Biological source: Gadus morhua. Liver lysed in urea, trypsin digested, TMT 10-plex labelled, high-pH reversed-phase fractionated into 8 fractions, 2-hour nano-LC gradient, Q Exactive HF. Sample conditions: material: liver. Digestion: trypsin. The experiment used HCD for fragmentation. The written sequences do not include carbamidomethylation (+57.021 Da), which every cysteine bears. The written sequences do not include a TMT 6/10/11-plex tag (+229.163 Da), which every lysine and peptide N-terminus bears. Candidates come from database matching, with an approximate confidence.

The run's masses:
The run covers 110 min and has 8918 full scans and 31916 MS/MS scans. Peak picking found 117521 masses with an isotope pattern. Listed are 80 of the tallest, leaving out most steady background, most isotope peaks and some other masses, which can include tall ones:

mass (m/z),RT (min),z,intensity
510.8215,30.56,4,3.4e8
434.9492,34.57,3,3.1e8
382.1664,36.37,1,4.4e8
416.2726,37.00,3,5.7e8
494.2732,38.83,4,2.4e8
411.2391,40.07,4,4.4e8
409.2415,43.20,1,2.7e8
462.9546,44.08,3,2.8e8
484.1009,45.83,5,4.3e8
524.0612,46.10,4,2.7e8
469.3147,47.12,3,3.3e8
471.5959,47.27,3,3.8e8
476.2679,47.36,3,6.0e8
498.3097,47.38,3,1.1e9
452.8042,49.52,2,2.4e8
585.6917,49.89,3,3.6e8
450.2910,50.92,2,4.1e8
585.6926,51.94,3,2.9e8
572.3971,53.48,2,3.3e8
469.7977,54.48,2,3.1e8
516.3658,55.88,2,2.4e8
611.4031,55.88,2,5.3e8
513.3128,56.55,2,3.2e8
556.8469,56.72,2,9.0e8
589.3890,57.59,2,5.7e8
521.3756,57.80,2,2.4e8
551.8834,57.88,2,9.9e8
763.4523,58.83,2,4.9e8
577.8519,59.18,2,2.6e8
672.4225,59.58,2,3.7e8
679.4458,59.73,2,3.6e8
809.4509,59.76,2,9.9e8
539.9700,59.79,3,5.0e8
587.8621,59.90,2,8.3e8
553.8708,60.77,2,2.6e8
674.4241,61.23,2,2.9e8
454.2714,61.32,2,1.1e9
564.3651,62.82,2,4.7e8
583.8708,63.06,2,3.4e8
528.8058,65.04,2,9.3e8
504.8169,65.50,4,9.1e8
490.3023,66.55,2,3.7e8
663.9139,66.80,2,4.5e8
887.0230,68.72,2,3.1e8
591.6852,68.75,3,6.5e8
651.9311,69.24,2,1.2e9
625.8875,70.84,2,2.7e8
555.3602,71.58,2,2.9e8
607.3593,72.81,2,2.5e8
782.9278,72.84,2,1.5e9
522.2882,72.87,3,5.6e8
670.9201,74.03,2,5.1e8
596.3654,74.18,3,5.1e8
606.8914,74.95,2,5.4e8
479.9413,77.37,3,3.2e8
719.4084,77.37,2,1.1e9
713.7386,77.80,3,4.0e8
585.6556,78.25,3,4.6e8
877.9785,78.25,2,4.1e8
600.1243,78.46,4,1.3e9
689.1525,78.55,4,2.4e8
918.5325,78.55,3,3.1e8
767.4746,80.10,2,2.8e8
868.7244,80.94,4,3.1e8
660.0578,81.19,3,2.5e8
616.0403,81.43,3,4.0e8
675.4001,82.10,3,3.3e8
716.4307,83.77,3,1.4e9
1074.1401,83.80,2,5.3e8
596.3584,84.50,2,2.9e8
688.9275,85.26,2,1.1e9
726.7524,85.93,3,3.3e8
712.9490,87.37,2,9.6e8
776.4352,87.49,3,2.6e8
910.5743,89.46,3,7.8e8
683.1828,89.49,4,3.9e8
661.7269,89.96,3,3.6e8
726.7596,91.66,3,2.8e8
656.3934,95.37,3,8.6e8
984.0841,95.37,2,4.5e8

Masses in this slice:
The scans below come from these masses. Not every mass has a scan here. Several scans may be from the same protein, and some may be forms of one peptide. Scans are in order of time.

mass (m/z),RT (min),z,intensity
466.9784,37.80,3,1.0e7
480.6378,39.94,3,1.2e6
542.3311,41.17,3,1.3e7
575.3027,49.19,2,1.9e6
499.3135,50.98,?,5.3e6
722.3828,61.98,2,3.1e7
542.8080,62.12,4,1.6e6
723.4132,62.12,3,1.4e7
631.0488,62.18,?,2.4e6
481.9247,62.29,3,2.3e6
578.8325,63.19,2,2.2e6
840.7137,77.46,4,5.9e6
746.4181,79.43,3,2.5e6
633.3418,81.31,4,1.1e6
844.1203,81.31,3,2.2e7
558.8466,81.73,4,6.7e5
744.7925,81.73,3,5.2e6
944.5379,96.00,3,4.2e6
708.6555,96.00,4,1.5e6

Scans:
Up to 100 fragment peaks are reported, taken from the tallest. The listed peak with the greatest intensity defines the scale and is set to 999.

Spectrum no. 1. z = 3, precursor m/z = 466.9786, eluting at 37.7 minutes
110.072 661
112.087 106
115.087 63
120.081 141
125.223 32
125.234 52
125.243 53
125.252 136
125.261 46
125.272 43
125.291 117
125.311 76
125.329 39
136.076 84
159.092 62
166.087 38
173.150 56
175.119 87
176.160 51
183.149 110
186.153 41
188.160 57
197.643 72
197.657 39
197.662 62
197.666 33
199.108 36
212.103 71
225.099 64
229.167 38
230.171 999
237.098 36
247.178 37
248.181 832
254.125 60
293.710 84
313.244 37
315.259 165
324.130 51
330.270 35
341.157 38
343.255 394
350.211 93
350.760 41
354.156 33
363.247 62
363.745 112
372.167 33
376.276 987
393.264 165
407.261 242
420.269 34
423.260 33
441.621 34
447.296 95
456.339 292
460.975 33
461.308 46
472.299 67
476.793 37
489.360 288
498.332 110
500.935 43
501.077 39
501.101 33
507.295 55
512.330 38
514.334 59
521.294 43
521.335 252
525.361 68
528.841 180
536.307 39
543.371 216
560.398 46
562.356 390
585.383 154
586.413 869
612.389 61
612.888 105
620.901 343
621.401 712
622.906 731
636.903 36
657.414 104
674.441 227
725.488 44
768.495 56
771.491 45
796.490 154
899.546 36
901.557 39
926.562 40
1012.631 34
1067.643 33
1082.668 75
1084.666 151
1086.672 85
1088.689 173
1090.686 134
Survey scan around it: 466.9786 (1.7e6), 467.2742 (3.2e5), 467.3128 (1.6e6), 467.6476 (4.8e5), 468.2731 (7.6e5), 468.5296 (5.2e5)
Potential peptides:
  ILSNRPIK	very strong, 99%
Protein: GTPase activating protein (SH3 domain) binding protein 1 (g3bp1, A0A8C4ZX13)
Peak annotations: {"y1": 376.276, "y2": 489.360, "y3": 586.413, "y3²⁺": 293.710, "y6²⁺": 472.299, "y7²⁺": 528.841, "b1": 343.255, "b2": 456.339, "b3": 543.371, "b4": 657.414, "b5²⁺": 407.261, "b7²⁺": 512.330, "y4-NH3": 725.488, "y4-NH3²⁺": 363.247, "y5-NH3²⁺": 420.269, "y6-NH3": 926.562, "b3-H2O": 525.361, "b5-NH3": 796.490, "a1": 315.259, "precursor-H2O³⁺": 460.975, "precursor-NH3³⁺": 461.308, "Imm-R-NH3": 112.087, "tag ion": 230.171}

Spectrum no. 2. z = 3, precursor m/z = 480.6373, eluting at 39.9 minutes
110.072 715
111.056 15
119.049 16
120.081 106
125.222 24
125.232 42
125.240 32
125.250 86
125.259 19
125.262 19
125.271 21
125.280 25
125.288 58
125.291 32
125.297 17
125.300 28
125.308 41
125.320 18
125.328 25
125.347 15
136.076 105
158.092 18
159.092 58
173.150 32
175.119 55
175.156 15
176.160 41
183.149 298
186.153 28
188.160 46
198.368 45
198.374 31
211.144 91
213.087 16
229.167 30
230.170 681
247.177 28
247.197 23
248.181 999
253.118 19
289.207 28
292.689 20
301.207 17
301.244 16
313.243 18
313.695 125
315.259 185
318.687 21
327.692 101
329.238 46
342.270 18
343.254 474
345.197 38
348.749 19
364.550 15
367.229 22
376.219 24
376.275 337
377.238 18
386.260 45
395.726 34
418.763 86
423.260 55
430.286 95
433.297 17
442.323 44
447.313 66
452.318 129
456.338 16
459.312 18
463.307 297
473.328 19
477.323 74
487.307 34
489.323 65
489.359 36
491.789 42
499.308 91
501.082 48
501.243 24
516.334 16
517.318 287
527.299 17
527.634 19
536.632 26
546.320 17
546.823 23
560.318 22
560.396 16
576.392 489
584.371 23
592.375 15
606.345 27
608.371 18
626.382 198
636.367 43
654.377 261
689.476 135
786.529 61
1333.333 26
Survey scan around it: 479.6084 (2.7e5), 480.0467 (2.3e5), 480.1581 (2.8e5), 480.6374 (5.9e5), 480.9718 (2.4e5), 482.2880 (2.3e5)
Potential peptides:
  LSSHPILSK	very strong, 99%
Protein: Sorting nexin (snx5, A0A8C5BLF1)
Peak annotations: {"y1": 376.275, "y2": 463.307, "y3": 576.392, "y4": 689.476, "y5": 786.529, "b1": 343.254, "b2": 430.286, "b3": 517.318, "b4": 654.377, "b4²⁺": 327.692, "b5²⁺": 376.219, "b3-H2O": 499.308, "b4-H2O": 636.367, "b4-H2O²⁺": 318.687, "a1": 315.259, "a3": 489.323, "a4": 626.382, "int PI-CO": 183.149, "int PI": 211.144, "Imm-H": 110.072, "tag ion": 230.170}

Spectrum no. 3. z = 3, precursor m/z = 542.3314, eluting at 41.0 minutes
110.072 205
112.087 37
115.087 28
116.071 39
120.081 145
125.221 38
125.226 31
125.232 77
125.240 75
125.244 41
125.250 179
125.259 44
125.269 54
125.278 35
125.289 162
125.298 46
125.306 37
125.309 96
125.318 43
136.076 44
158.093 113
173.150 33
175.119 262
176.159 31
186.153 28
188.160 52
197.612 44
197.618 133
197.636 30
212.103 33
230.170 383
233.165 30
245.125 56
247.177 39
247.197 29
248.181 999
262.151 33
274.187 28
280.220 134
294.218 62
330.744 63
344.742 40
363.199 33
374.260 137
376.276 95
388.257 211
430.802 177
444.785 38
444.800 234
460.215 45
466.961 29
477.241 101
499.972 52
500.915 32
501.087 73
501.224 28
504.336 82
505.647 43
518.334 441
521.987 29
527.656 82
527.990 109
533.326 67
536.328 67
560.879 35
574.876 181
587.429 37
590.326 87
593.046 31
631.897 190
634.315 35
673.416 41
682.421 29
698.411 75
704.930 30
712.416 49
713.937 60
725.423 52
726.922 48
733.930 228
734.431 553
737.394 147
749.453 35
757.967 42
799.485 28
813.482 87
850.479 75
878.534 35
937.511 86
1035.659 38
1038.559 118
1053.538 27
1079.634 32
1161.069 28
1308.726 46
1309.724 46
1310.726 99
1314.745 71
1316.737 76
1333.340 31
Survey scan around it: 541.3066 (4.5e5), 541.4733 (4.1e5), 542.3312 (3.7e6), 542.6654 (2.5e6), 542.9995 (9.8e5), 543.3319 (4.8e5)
Potential peptides:
  KTSIFINTSR	very strong, 99%
Protein: Glyoxylate reductase/hydroxypyruvate reductase b (grhprb, A0A8C5F4I0)
Peak annotations: {"y1": 175.119, "y2": 262.151, "y3": 363.199, "y4": 477.241, "y5": 590.326, "y6": 737.394, "y7": 850.479, "y8": 937.511, "y9": 1038.559, "b1": 587.429, "b1²⁺": 294.218, "b2²⁺": 344.742, "b3²⁺": 388.257, "b4²⁺": 444.800, "b5": 1035.659, "b5²⁺": 518.334, "b6²⁺": 574.876, "b7²⁺": 631.897, "b8²⁺": 682.421, "y1-NH3": 158.093, "y2-NH3": 245.125, "y4-NH3": 460.215, "b8-H2O²⁺": 673.416, "precursor-H2O³⁺": 536.328, "Imm-R-NH3": 112.087, "Imm-F": 120.081, "tag ion": 230.170}

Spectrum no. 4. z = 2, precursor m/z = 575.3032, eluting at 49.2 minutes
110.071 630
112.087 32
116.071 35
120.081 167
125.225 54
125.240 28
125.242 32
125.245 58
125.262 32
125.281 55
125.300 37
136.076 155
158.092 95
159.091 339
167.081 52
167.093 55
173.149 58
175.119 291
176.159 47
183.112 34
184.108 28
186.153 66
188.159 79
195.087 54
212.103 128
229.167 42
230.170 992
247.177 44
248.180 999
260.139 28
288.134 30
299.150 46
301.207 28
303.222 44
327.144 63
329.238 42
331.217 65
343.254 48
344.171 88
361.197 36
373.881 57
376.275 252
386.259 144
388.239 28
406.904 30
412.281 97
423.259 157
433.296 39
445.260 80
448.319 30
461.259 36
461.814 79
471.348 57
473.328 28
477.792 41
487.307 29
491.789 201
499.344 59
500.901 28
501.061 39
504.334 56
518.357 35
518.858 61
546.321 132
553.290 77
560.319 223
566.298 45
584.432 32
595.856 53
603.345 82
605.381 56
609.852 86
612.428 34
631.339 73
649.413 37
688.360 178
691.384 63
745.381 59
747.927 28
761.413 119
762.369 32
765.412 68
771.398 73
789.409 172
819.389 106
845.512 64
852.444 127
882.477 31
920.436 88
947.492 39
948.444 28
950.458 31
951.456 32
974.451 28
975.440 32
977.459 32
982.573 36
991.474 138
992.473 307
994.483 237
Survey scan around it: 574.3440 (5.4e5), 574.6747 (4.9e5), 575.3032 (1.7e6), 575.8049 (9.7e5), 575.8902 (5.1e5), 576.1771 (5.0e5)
Potential peptides:
  TGGWGTWR	very strong, 99%
Protein: Glyoxylate reductase/hydroxypyruvate reductase b (grhprb, A0A8C5F4I0)
Peak annotations: {"y1": 175.119, "y2": 361.197, "y4²⁺": 260.139, "y6": 762.369, "y7": 819.389, "b1": 331.217, "b2": 388.239, "b3": 445.260, "b4": 631.339, "b5": 688.360, "b6": 789.409, "y1-NH3": 158.092, "y2-NH3": 344.171, "b6-H2O": 771.398, "a1": 303.222, "a4": 603.345, "a6": 761.413, "precursor-H2O²⁺": 566.298, "Imm-R-NH3": 112.087, "Imm-W": 159.091, "tag ion": 230.170}

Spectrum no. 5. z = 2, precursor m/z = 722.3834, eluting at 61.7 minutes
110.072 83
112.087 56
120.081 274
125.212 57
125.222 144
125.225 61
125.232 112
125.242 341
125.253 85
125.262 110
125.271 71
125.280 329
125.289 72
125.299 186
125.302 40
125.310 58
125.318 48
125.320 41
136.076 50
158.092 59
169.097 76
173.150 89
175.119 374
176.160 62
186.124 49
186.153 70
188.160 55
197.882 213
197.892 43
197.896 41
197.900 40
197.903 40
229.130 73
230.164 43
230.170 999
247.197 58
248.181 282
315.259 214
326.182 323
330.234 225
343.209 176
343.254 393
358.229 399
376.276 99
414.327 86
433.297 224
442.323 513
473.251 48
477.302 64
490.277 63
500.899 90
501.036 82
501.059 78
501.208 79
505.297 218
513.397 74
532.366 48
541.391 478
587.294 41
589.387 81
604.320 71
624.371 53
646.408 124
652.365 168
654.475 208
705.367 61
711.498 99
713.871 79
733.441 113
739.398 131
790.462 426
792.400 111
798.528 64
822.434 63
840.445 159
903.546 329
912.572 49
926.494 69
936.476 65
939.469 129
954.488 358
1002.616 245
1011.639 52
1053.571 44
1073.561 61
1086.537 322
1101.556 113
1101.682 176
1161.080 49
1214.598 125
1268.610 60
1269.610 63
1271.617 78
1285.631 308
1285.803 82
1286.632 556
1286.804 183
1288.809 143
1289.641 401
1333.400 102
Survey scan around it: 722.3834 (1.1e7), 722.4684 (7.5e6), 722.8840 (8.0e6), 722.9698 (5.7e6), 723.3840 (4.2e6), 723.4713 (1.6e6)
Potential peptides:
  QFFSTNFPAR	very strong, 99%
Protein: 2-iminobutanoate/2-iminopropanoate deaminase (RIDA, A0A8C5F3I9)
Peak annotations: {"y1": 175.119, "y3": 343.209, "y4": 490.277, "y5": 604.320, "y6": 705.367, "y7": 792.400, "y8": 939.469, "y9": 1086.537, "b1": 358.229, "b2": 505.297, "b3": 652.365, "b4": 739.398, "b5": 840.445, "b6": 954.488, "b7": 1101.556, "y1-NH3": 158.092, "y2-NH3": 229.130, "y3-NH3": 326.182, "y4-NH3": 473.251, "y5-NH3": 587.294, "b5-H2O": 822.434, "b6-H2O": 936.476, "a1": 330.234, "a2": 477.302, "a3": 624.371, "a6": 926.494, "a7": 1073.561, "precursor-NH3²⁺": 713.871, "Imm-R-NH3": 112.087, "Imm-F": 120.081, "tag ion": 230.170}
Probably co-isolated: LVVLGSGGVGK, 2+, precursor 722.47. Ions: y1 376.276, y2 433.297, b2 442.323, y3 532.366, b3 541.391, y4 589.387, y5 646.408, b4 654.475, b5 711.498, y6 733.441, y7 790.462, b6 798.528, y8 903.546, b8 912.572, y9 1002.616, b9 1011.639, y10 1101.682

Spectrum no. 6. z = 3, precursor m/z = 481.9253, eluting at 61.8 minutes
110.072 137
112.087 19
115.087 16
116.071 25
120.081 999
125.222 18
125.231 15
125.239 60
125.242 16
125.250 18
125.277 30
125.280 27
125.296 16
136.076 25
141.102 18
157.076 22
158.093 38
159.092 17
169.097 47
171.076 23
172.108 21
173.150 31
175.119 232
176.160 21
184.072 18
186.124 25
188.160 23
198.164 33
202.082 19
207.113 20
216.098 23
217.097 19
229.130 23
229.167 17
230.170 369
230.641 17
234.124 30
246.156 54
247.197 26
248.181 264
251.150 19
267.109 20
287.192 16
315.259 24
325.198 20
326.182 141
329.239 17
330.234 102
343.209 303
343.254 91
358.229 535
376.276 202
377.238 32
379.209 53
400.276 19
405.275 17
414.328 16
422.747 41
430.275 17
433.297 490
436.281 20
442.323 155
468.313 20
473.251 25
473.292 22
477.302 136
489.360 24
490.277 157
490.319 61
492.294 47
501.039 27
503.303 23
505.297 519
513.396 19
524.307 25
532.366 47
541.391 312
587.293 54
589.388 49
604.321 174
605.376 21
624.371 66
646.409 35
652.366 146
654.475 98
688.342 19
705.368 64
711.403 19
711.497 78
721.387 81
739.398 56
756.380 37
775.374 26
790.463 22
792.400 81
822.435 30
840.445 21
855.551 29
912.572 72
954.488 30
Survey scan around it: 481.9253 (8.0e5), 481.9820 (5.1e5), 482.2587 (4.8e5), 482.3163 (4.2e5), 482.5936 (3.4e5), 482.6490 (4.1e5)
The same neutral mass as scan 5, in a different charge state and at about the same time. Shared peaks include that scan's b5, b6, y1, y3, y4, y5, y6 and y7.
Potential peptides:
  QFFSTNFPAR	very strong, 99%
Protein: 2-iminobutanoate/2-iminopropanoate deaminase (RIDA, A0A8C5F3I9)
Peak annotations: {"y1": 175.119, "y2": 246.156, "y3": 343.209, "y3²⁺": 172.108, "y4": 490.277, "y5": 604.321, "y6": 705.368, "y7": 792.400, "b1": 358.229, "b2": 505.297, "b3": 652.366, "b4": 739.398, "b5": 840.445, "b6": 954.488, "y1-NH3": 158.093, "y2-NH3": 229.130, "y3-H2O": 325.198, "y3-NH3": 326.182, "y4-NH3": 473.251, "y5-NH3": 587.293, "y6-NH3": 688.342, "y7-NH3": 775.374, "b4-H2O": 721.387, "b5-H2O": 822.435, "a1": 330.234, "a2": 477.302, "a3": 624.371, "a4": 711.403, "int PA-CO": 141.102, "int PA": 169.097, "int TN": 216.098, "Imm-R-NH3": 112.087, "Imm-F": 120.081, "tag ion": 230.170}
Probably co-isolated: LVVLGSGGVGK, 3+, precursor 481.98. Ions: y1 376.276, y2 433.297, b2 442.323, y3 532.366, b3 541.391, y4 589.388, y5 646.409, b4 654.475, b5 711.497, y7 790.463, b7 855.551, b8 912.572

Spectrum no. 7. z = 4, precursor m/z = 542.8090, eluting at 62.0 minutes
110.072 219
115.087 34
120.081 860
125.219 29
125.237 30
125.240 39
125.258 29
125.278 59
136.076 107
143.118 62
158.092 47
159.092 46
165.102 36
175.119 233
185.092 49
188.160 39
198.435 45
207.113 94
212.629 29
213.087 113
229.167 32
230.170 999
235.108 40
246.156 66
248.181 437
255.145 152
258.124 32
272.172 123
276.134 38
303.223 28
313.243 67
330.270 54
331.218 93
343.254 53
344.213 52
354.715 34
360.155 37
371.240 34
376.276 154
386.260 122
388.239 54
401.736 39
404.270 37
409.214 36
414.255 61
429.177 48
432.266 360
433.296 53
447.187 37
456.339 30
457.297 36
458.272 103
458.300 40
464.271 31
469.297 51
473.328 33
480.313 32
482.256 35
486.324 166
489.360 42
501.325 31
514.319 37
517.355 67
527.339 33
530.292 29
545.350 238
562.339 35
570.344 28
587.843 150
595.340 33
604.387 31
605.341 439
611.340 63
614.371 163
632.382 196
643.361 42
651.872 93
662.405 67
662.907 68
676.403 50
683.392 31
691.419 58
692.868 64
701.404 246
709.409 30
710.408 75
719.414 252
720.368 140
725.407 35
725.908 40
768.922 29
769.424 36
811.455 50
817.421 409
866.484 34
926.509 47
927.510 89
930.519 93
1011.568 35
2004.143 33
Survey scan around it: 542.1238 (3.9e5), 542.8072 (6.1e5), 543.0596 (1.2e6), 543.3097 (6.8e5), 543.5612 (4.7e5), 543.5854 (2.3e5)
Potential peptides:
  TTLSSFQKPDFSVPR	very strong, 99%
Protein: Sorting nexin (snx5, A0A8C5BLF1)
Peak annotations: {"y1": 175.119, "y2": 272.172, "y3": 371.240, "y4": 458.272, "y5": 605.341, "y6": 720.368, "y7": 817.421, "y7²⁺": 409.214, "y8²⁺": 587.843, "y9²⁺": 651.872, "y10²⁺": 725.407, "y11²⁺": 768.922, "b1": 331.218, "b2": 432.266, "b3": 545.350, "b4": 632.382, "b5": 719.414, "b6": 866.484, "b8²⁺": 676.403, "y1-NH3": 158.092, "y2-NH3": 255.145, "y9-NH3²⁺": 643.361, "b2-H2O": 414.255, "b3-H2O": 527.339, "b4-H2O": 614.371, "b5-H2O": 701.404, "a1": 303.223, "a2": 404.270, "a3": 517.355, "a4": 604.387, "a5": 691.419, "int PD-CO": 185.092, "int SF-CO": 207.113, "int PD": 213.087, "int SF": 235.108, "int FQ": 276.134, "int PDF": 360.155, "int PDFS": 447.187, "int QK": 486.324, "int KPD": 570.344, "Imm-F": 120.081, "tag ion": 230.170, "y10²⁺+i": 725.908, "y11²⁺+i": 769.424}

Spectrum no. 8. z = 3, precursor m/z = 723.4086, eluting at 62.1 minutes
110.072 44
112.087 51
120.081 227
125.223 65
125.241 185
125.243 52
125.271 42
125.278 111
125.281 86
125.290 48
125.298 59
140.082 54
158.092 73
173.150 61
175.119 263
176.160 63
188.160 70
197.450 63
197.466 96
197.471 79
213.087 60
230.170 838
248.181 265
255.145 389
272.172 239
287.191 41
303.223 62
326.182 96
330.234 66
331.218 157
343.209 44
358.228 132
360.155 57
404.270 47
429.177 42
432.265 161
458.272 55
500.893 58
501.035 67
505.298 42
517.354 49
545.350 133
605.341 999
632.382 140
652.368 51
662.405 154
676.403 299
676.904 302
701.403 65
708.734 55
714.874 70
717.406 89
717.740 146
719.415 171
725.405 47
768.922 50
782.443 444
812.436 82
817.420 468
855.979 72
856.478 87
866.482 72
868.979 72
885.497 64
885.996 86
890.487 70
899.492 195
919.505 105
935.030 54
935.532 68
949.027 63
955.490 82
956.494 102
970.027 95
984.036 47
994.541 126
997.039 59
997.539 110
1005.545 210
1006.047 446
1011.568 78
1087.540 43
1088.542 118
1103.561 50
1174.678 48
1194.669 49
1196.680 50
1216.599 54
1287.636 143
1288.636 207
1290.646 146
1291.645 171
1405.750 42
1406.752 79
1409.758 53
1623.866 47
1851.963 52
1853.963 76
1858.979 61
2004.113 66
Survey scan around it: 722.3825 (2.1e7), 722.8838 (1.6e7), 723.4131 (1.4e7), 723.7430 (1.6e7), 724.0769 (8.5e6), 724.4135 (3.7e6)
The same neutral mass as scan 7, in a different charge state and at about the same time. Shared peaks include that scan's b8²⁺, y1, y2, y4, y5, y7, y10²⁺ and y11²⁺.
Potential peptides:
  TTLSSFQKPDFSVPR	very strong, 99%
Protein: Sorting nexin (snx5, A0A8C5BLF1)
Peak annotations: {"y1": 175.119, "y2": 272.172, "y4": 458.272, "y5": 605.341, "y7": 817.420, "y8": 1174.678, "y10²⁺": 725.405, "y11²⁺": 768.922, "y12": 1623.866, "y12²⁺": 812.436, "y13²⁺": 868.979, "y14²⁺": 919.505, "b1": 331.218, "b2": 432.265, "b3": 545.350, "b4": 632.382, "b5": 719.415, "b6": 866.482, "b7": 994.541, "b8²⁺": 676.403, "b10²⁺": 782.443, "b11²⁺": 855.979, "b12²⁺": 899.492, "b13²⁺": 949.027, "y1-NH3": 158.092, "y2-NH3": 255.145, "b5-H2O": 701.403, "b12-H2O²⁺": 890.487, "a1": 303.223, "a2": 404.270, "a3": 517.354, "precursor-H2O³⁺": 717.406, "precursor-NH3³⁺": 717.740, "int PD": 213.087, "int PDF": 360.155, "Imm-R-NH3": 112.087, "Imm-F": 120.081, "tag ion": 230.170, "b8²⁺+i": 676.904, "b11²⁺+i": 856.478}

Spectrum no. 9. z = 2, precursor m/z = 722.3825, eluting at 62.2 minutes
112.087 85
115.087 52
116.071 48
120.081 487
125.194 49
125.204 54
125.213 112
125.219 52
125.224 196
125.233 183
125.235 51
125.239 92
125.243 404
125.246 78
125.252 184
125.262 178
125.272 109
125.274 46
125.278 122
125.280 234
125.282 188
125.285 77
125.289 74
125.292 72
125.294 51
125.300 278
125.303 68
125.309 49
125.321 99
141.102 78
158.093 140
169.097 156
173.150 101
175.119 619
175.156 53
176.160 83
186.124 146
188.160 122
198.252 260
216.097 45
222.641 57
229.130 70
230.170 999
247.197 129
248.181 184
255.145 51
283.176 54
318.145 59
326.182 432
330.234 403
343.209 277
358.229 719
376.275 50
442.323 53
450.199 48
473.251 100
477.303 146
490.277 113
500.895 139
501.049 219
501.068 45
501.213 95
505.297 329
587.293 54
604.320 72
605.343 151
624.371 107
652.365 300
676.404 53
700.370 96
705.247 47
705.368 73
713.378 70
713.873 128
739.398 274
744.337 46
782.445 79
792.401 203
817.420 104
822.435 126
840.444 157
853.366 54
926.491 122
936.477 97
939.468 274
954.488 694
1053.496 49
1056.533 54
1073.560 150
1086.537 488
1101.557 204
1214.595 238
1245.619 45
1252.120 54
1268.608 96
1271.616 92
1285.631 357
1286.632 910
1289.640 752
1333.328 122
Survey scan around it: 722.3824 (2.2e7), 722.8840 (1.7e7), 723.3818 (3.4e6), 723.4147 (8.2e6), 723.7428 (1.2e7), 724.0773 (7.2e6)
The same precursor as scan 5. Recurring here: scan 5's y1, y3, y4, y5, y6, y7, y8 and y9.
Potential peptides:
  QFFSTNFPAR	very strong, 99%
Protein: 2-iminobutanoate/2-iminopropanoate deaminase (RIDA, A0A8C5F3I9)
Peak annotations: {"y1": 175.119, "y3": 343.209, "y4": 490.277, "y5": 604.320, "y6": 705.368, "y7": 792.401, "y8": 939.468, "y9": 1086.537, "b1": 358.229, "b2": 505.297, "b3": 652.365, "b4": 739.398, "b5": 840.444, "b6": 954.488, "b7": 1101.557, "y1-NH3": 158.093, "y2-NH3": 229.130, "y3-NH3": 326.182, "y4-NH3": 473.251, "y5-NH3": 587.293, "b5-H2O": 822.435, "b6-H2O": 936.477, "a1": 330.234, "a2": 477.303, "a3": 624.371, "a6": 926.491, "a7": 1073.560, "precursor-H2O²⁺": 713.378, "precursor-NH3²⁺": 713.873, "int PA-CO": 141.102, "int PA": 169.097, "int TN": 216.097, "int FSTN": 450.199, "Imm-R-NH3": 112.087, "Imm-F": 120.081, "tag ion": 230.170}

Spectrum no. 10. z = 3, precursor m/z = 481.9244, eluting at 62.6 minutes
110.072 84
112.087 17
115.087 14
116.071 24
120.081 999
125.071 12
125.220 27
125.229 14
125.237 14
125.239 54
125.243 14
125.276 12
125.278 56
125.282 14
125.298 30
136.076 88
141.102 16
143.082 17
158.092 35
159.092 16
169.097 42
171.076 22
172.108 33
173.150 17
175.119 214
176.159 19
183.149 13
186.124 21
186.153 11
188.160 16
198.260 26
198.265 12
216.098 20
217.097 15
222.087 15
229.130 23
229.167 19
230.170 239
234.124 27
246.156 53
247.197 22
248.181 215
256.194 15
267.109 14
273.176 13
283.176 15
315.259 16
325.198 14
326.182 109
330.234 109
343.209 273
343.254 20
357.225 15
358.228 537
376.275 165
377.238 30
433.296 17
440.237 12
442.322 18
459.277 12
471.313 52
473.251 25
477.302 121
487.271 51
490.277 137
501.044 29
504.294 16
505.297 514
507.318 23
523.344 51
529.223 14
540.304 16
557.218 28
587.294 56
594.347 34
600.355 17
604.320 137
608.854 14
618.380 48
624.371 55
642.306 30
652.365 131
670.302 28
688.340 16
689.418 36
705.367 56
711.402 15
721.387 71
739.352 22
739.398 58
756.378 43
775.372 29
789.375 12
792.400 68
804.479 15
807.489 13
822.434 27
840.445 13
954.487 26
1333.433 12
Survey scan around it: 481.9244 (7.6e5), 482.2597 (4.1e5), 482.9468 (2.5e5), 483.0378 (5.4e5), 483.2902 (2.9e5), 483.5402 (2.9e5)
The same neutral mass as scan 5, at another charge. Shared peaks include that scan's b5, b6, y1, y3, y4, y5, y6 and y7.
Potential peptides:
  QFFSTNFPAR	very strong, 99%
Protein: 2-iminobutanoate/2-iminopropanoate deaminase (RIDA, A0A8C5F3I9)
Peak annotations: {"y1": 175.119, "y2": 246.156, "y3": 343.209, "y3²⁺": 172.108, "y4": 490.277, "y5": 604.320, "y6": 705.367, "y7": 792.400, "b1": 358.228, "b2": 505.297, "b3": 652.365, "b4": 739.398, "b5": 840.445, "b6": 954.487, "y1-NH3": 158.092, "y2-NH3": 229.130, "y3-H2O": 325.198, "y3-NH3": 326.182, "y4-NH3": 473.251, "y5-NH3": 587.294, "y6-NH3": 688.340, "y7-NH3": 775.372, "b4-H2O": 721.387, "b5-H2O": 822.434, "a1": 330.234, "a2": 477.302, "a3": 624.371, "a4": 711.402, "int PA-CO": 141.102, "int PA": 169.097, "int TN": 216.098, "Imm-R-NH3": 112.087, "Imm-F": 120.081, "tag ion": 230.170}

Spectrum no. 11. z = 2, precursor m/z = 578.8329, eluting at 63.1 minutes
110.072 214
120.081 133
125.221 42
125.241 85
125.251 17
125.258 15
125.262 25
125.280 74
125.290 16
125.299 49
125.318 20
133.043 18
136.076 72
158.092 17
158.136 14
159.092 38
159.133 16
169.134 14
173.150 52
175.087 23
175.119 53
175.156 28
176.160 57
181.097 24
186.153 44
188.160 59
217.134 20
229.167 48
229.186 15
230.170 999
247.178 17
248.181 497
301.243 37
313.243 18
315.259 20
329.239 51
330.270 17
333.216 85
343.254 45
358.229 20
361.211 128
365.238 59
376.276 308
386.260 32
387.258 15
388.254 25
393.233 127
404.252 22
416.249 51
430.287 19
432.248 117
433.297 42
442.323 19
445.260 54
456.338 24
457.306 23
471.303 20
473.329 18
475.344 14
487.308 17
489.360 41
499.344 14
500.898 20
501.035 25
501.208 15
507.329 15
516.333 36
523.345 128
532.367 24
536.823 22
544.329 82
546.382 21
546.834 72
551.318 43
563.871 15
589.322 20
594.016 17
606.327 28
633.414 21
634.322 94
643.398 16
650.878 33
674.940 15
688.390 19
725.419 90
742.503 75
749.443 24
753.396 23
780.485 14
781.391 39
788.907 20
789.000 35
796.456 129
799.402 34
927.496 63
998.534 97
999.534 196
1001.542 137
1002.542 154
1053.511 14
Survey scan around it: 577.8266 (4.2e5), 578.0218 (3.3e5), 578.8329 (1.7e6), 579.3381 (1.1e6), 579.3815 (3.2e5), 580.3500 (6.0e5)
Potential peptides: unidentified

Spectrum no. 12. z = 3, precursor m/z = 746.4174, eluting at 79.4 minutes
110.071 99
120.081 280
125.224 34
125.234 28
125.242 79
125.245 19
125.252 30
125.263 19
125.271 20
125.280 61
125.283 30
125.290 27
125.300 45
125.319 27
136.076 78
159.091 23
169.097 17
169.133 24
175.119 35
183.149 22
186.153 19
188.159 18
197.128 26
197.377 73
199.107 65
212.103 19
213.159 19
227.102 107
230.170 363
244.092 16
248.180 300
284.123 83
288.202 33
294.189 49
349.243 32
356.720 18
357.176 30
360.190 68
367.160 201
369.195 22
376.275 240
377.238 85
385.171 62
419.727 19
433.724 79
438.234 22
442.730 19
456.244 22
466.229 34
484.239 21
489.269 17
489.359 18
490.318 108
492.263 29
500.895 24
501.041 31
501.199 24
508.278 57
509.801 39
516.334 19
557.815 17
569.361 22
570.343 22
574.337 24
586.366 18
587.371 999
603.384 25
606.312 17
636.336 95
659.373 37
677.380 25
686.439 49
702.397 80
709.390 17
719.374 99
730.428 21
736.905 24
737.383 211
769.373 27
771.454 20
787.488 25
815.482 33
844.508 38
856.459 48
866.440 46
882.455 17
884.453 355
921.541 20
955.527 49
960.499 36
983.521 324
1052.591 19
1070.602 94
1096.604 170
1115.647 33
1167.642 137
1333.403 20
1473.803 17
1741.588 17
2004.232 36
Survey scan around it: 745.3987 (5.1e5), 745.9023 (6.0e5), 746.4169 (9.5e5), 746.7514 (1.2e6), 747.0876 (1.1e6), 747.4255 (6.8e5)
Potential peptides:
  FMQTFVLAPEGTVPNK	very strong, 99%
Protein: GTPase activating protein (SH3 domain) binding protein 1 (g3bp1, A0A8C4ZX13)
Peak annotations: {"y1": 376.275, "y2": 490.318, "y3": 587.371, "y3²⁺": 294.189, "y4": 686.439, "y5": 787.488, "y6": 844.508, "y8": 1070.602, "b1": 377.238, "b2": 508.278, "b3": 636.336, "b4": 737.383, "b5": 884.453, "b6": 983.521, "b7": 1096.604, "b8": 1167.642, "y3-H2O": 569.361, "y3-NH3": 570.343, "y8-H2O": 1052.591, "b4-H2O": 719.374, "b5-H2O": 866.440, "a1": 349.243, "a4": 709.390, "a5": 856.459, "a6": 955.527, "int AP": 169.097, "int VP-CO": 169.133, "int VP": 197.128, "int PE-CO": 199.107, "int PN": 212.103, "int VL": 213.159, "int PE": 227.102, "int PEG": 284.123, "int PEGT": 385.171, "int PEGTV": 484.239, "Imm-F": 120.081, "tag ion": 230.170}

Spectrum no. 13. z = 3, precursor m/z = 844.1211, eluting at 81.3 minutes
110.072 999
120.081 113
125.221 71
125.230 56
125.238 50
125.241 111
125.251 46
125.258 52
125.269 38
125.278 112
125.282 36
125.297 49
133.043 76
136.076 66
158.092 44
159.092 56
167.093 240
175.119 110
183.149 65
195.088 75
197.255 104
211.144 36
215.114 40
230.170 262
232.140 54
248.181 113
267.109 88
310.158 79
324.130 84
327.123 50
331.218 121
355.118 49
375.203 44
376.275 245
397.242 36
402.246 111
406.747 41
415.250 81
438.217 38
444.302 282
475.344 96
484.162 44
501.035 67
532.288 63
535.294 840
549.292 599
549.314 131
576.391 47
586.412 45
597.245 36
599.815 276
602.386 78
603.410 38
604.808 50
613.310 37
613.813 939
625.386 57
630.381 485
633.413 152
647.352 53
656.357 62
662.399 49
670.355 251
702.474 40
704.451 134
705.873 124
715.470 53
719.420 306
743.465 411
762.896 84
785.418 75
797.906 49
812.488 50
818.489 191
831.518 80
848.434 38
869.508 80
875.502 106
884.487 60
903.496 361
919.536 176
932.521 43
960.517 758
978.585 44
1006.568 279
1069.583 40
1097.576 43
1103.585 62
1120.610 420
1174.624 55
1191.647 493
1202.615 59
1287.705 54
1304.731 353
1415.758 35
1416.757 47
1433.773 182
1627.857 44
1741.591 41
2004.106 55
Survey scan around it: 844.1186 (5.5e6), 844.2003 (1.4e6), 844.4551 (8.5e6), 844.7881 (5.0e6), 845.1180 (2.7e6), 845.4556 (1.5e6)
Potential peptides:
  TLWLCGHELANSTVGIFGLGR	very strong, 99%
Protein: Glyoxylate reductase/hydroxypyruvate reductase b (grhprb, A0A8C5F4I0)
Peak annotations: {"y1": 175.119, "y2": 232.140, "y4": 402.246, "y5": 549.314, "y6": 662.399, "y7": 719.420, "y8": 818.489, "y9": 919.536, "y10": 1006.568, "y11": 1120.610, "y12": 1191.647, "y13": 1304.731, "y14": 1433.773, "y16": 1627.857, "b1": 331.218, "b2": 444.302, "b3": 630.381, "b4": 743.465, "b5": 903.496, "b6": 960.517, "b7": 1097.576, "b7²⁺": 549.292, "b8²⁺": 613.813, "b9²⁺": 670.355, "b10²⁺": 705.873, "b11²⁺": 762.896, "y1-NH3": 158.092, "y2-NH3": 215.114, "y5-NH3": 532.288, "y11-NH3": 1103.585, "y12-NH3": 1174.624, "y13-NH3": 1287.705, "y14-H2O": 1415.758, "y14-NH3": 1416.757, "b8-H2O²⁺": 604.808, "a3": 602.386, "a4": 715.470, "a5": 875.502, "a6": 932.521, "a7": 1069.583, "int GH-CO": 167.093, "int GH": 195.088, "int HE": 267.109, "int GHE": 324.130, "int CGH": 355.118, "int GIFG": 375.203, "int CGHE": 484.162, "Imm-H": 110.072, "Imm-F": 120.081, "Imm-C(cam)": 133.043, "Imm-W": 159.092, "tag ion": 230.170}

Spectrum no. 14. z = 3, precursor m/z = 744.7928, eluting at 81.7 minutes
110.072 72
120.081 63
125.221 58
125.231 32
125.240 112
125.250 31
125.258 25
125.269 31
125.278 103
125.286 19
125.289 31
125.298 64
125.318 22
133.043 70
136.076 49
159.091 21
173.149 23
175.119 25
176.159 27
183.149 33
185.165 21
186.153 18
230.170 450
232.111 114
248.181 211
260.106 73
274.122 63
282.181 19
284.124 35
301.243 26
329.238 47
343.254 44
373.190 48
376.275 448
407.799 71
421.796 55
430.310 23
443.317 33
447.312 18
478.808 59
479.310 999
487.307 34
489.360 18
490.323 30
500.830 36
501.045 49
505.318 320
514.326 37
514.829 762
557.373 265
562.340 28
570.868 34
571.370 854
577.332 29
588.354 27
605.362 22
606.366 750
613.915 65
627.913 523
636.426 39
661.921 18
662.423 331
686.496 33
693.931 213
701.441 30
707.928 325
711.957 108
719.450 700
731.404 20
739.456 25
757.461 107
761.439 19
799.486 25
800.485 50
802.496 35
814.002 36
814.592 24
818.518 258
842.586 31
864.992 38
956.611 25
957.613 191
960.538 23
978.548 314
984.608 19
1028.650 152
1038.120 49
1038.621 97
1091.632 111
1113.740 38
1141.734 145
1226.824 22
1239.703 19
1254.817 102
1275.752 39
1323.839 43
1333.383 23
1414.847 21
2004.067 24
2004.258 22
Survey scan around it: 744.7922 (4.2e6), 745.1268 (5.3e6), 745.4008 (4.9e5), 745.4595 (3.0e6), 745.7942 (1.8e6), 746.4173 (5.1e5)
Potential peptides:
  VKGVDALLCVLTEK	very strong, 99%
Protein: Glyoxylate reductase/hydroxypyruvate reductase b (grhprb, A0A8C5F4I0)
Peak annotations: {"y1": 376.275, "y2": 505.318, "y3": 606.366, "y4": 719.450, "y5": 818.518, "y6": 978.548, "y7": 1091.632, "y9": 1275.752, "b1": 329.238, "b2": 686.496, "b4": 842.586, "b4²⁺": 421.796, "b5": 957.613, "b5²⁺": 479.310, "b6": 1028.650, "b6²⁺": 514.829, "b7": 1141.734, "b7²⁺": 571.370, "b8": 1254.817, "b8²⁺": 627.913, "b9": 1414.847, "b9²⁺": 707.928, "b10²⁺": 757.461, "b11²⁺": 814.002, "y2-H2O": 487.307, "y3-H2O": 588.354, "y4-H2O": 701.441, "y6-H2O": 960.538, "a1": 301.243, "a4": 814.592, "a7": 1113.740, "a8": 1226.824, "int CV-CO": 232.111, "int CV": 260.106, "int LC": 274.122, "int LCV": 373.190, "Imm-C(cam)": 133.043, "tag ion": 230.170}

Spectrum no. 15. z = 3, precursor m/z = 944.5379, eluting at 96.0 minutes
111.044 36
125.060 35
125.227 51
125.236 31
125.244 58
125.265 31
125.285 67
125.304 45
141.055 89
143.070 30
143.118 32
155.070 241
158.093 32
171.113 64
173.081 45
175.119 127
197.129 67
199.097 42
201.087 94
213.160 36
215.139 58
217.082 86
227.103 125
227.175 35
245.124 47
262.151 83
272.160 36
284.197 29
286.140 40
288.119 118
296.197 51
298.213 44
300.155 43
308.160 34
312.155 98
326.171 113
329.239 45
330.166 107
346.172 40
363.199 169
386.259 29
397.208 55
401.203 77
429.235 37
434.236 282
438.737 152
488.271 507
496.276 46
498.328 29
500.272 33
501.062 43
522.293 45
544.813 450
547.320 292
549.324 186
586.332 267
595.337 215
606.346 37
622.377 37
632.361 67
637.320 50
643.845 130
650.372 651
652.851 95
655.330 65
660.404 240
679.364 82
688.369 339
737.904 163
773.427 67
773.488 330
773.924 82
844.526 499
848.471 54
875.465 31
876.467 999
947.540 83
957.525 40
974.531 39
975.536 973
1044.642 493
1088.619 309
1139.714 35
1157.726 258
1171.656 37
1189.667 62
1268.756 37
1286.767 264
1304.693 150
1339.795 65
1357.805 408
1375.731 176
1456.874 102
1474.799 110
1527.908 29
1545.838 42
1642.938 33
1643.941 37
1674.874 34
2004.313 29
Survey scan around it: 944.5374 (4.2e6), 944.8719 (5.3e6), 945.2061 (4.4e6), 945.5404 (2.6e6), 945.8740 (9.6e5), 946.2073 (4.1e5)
Potential peptides:
  VGYTPEVLTDAVAELTVALLLATSR	very strong, 99%
Protein: Glyoxylate reductase/hydroxypyruvate reductase b (grhprb, A0A8C5F4I0)
Peak annotations: {"y1": 175.119, "y2": 262.151, "y3": 363.199, "y4": 434.236, "y5": 547.320, "y6": 660.404, "y7": 773.488, "y8": 844.526, "y10": 1044.642, "y11": 1157.726, "y12": 1286.767, "y13": 1357.805, "y14": 1456.874, "y15": 1527.908, "y16": 1642.938, "b1": 329.239, "b2": 386.259, "b3": 549.324, "b4": 650.372, "b6": 876.467, "b7": 975.536, "b8": 1088.619, "b9": 1189.667, "b10": 1304.693, "b11": 1375.731, "b12": 1474.799, "b13": 1545.838, "b14": 1674.874, "y1-NH3": 158.093, "y2-NH3": 245.124, "y3-NH3": 346.172, "y11-H2O": 1139.714, "y12-H2O": 1268.756, "y13-H2O": 1339.795, "b4-H2O": 632.361, "b7-H2O": 957.525, "b9-H2O": 1171.656, "a4": 622.377, "a6": 848.471, "a7": 947.540, "int AV-CO": 143.118, "int AV": 171.113, "int LT-H2O": 197.129, "int AE": 201.087, "int VL": 213.160, "int LT": 215.139, "int TD": 217.082, "int PE": 227.103, "int LL": 227.175, "int TVA": 272.160, "int VAL": 284.197, "int DAV": 286.140, "int TDA": 288.119, "int ALL": 298.213, "int VAE": 300.155, "int PEV-H2O": 308.160, "int LTD-H2O": 312.155, "int PEV": 326.171, "int LTD": 330.166, "int LTDA": 401.203, "int VLTD": 429.235, "int PEVLTD": 655.330, "y16+i": 1643.941}

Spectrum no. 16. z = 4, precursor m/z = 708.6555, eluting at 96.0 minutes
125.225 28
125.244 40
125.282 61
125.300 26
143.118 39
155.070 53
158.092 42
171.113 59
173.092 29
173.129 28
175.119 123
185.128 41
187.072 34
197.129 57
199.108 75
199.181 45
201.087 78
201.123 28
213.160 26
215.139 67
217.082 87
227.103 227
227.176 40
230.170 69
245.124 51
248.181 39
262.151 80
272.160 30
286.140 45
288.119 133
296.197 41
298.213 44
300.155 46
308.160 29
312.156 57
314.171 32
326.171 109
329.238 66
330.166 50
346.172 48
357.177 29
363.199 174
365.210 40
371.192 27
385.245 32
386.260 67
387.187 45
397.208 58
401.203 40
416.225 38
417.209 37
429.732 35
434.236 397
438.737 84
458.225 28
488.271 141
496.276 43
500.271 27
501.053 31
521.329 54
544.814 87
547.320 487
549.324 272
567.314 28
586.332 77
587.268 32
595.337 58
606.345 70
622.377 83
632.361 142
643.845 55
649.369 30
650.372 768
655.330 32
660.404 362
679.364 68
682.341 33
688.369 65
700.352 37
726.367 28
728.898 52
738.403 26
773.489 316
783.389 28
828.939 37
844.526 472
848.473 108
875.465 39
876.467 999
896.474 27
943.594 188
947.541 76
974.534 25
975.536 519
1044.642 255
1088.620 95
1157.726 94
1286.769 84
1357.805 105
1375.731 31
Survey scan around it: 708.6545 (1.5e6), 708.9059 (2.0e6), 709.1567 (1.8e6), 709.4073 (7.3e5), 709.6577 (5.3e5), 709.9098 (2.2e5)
The same neutral mass as scan 15, at another charge and at about the same time. Recurring here: that scan's y5, y6, y7, y8, y10, y11, y12 and y13.
Potential peptides:
  VGYTPEVLTDAVAELTVALLLATSR	very strong, 99%
Protein: Glyoxylate reductase/hydroxypyruvate reductase b (grhprb, A0A8C5F4I0)
Peak annotations: {"y1": 175.119, "y2": 262.151, "y3": 363.199, "y4": 434.236, "y5": 547.320, "y6": 660.404, "y7": 773.489, "y8": 844.526, "y9": 943.594, "y10": 1044.642, "y11": 1157.726, "y12": 1286.769, "y13": 1357.805, "b1": 329.238, "b2": 386.260, "b3": 549.324, "b4": 650.372, "b6": 876.467, "b7": 975.536, "b8": 1088.620, "b11": 1375.731, "y1-NH3": 158.092, "y2-NH3": 245.124, "y3-NH3": 346.172, "y4-H2O": 416.225, "y4-NH3": 417.209, "b4-H2O": 632.361, "a3": 521.329, "a4": 622.377, "a6": 848.473, "a7": 947.541, "int AV-CO": 143.118, "int AV": 171.113, "int AT": 173.092, "int TV-CO": 173.129, "int AL": 185.128, "int DA": 187.072, "int LT-H2O": 197.129, "int TP": 199.108, "int LL-CO": 199.181, "int AE": 201.087, "int TV": 201.123, "int VL": 213.160, "int LT": 215.139, "int TD": 217.082, "int PE": 227.103, "int LL": 227.176, "int TVA": 272.160, "int DAV": 286.140, "int TDA": 288.119, "int ALL": 298.213, "int VAE": 300.155, "int PEV-H2O": 308.160, "int LTD-H2O": 312.156, "int AEL": 314.171, "int PEV": 326.171, "int LTD": 330.166, "int DAVA": 357.177, "int AVAE": 371.192, "int LTVA": 385.245, "int TDAV": 387.187, "int LTDA": 401.203, "int PEVLTD": 655.330, "tag ion": 230.170}

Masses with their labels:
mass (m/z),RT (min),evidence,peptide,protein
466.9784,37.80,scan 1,ILSNRPIK,g3bp1
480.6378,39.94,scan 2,LSSHPILSK,snx5
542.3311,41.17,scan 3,KTSIFINTSR,grhprb
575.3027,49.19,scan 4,TGGWGTWR,grhprb
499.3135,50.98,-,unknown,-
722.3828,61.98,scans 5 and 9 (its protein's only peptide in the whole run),QFFSTNFPAR,RIDA (rests on one peptide)
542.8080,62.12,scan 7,TTLSSFQKPDFSVPR,snx5
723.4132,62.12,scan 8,TTLSSFQKPDFSVPR,snx5
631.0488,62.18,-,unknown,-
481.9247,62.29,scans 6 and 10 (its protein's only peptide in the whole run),QFFSTNFPAR,RIDA (rests on one peptide)
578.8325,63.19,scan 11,unknown,-
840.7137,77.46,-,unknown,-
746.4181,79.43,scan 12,FMQTFVLAPEGTVPNK,g3bp1
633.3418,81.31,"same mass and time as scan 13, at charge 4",TLWLCGHELANSTVGIFGLGR,grhprb
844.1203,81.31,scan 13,TLWLCGHELANSTVGIFGLGR,grhprb
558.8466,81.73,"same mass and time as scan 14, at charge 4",VKGVDALLCVLTEK,grhprb
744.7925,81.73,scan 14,VKGVDALLCVLTEK,grhprb
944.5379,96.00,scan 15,VGYTPEVLTDAVAELTVALLLATSR,grhprb
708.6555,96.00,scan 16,VGYTPEVLTDAVAELTVALLLATSR,grhprb

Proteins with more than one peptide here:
- Scans 1 and 12: 2 peptides of GTPase activating protein (SH3 domain) binding protein 1 (g3bp1, A0A8C4ZX13). These scans cover residues 108-123 and 411-418 of its 491 residues.
- Scans 2, 7 and 8: 2 peptides of Sorting nexin (snx5, A0A8C5BLF1). These scans cover residues 47-61 and 144-152 of its 413 residues.
- Scans 3, 4, 13, 14, 15 and 16: 5 peptides of Glyoxylate reductase/hydroxypyruvate reductase b (grhprb, A0A8C5F4I0). These scans cover residues 81-94, 132-156, 167-195 and 268-277 of its 360 residues.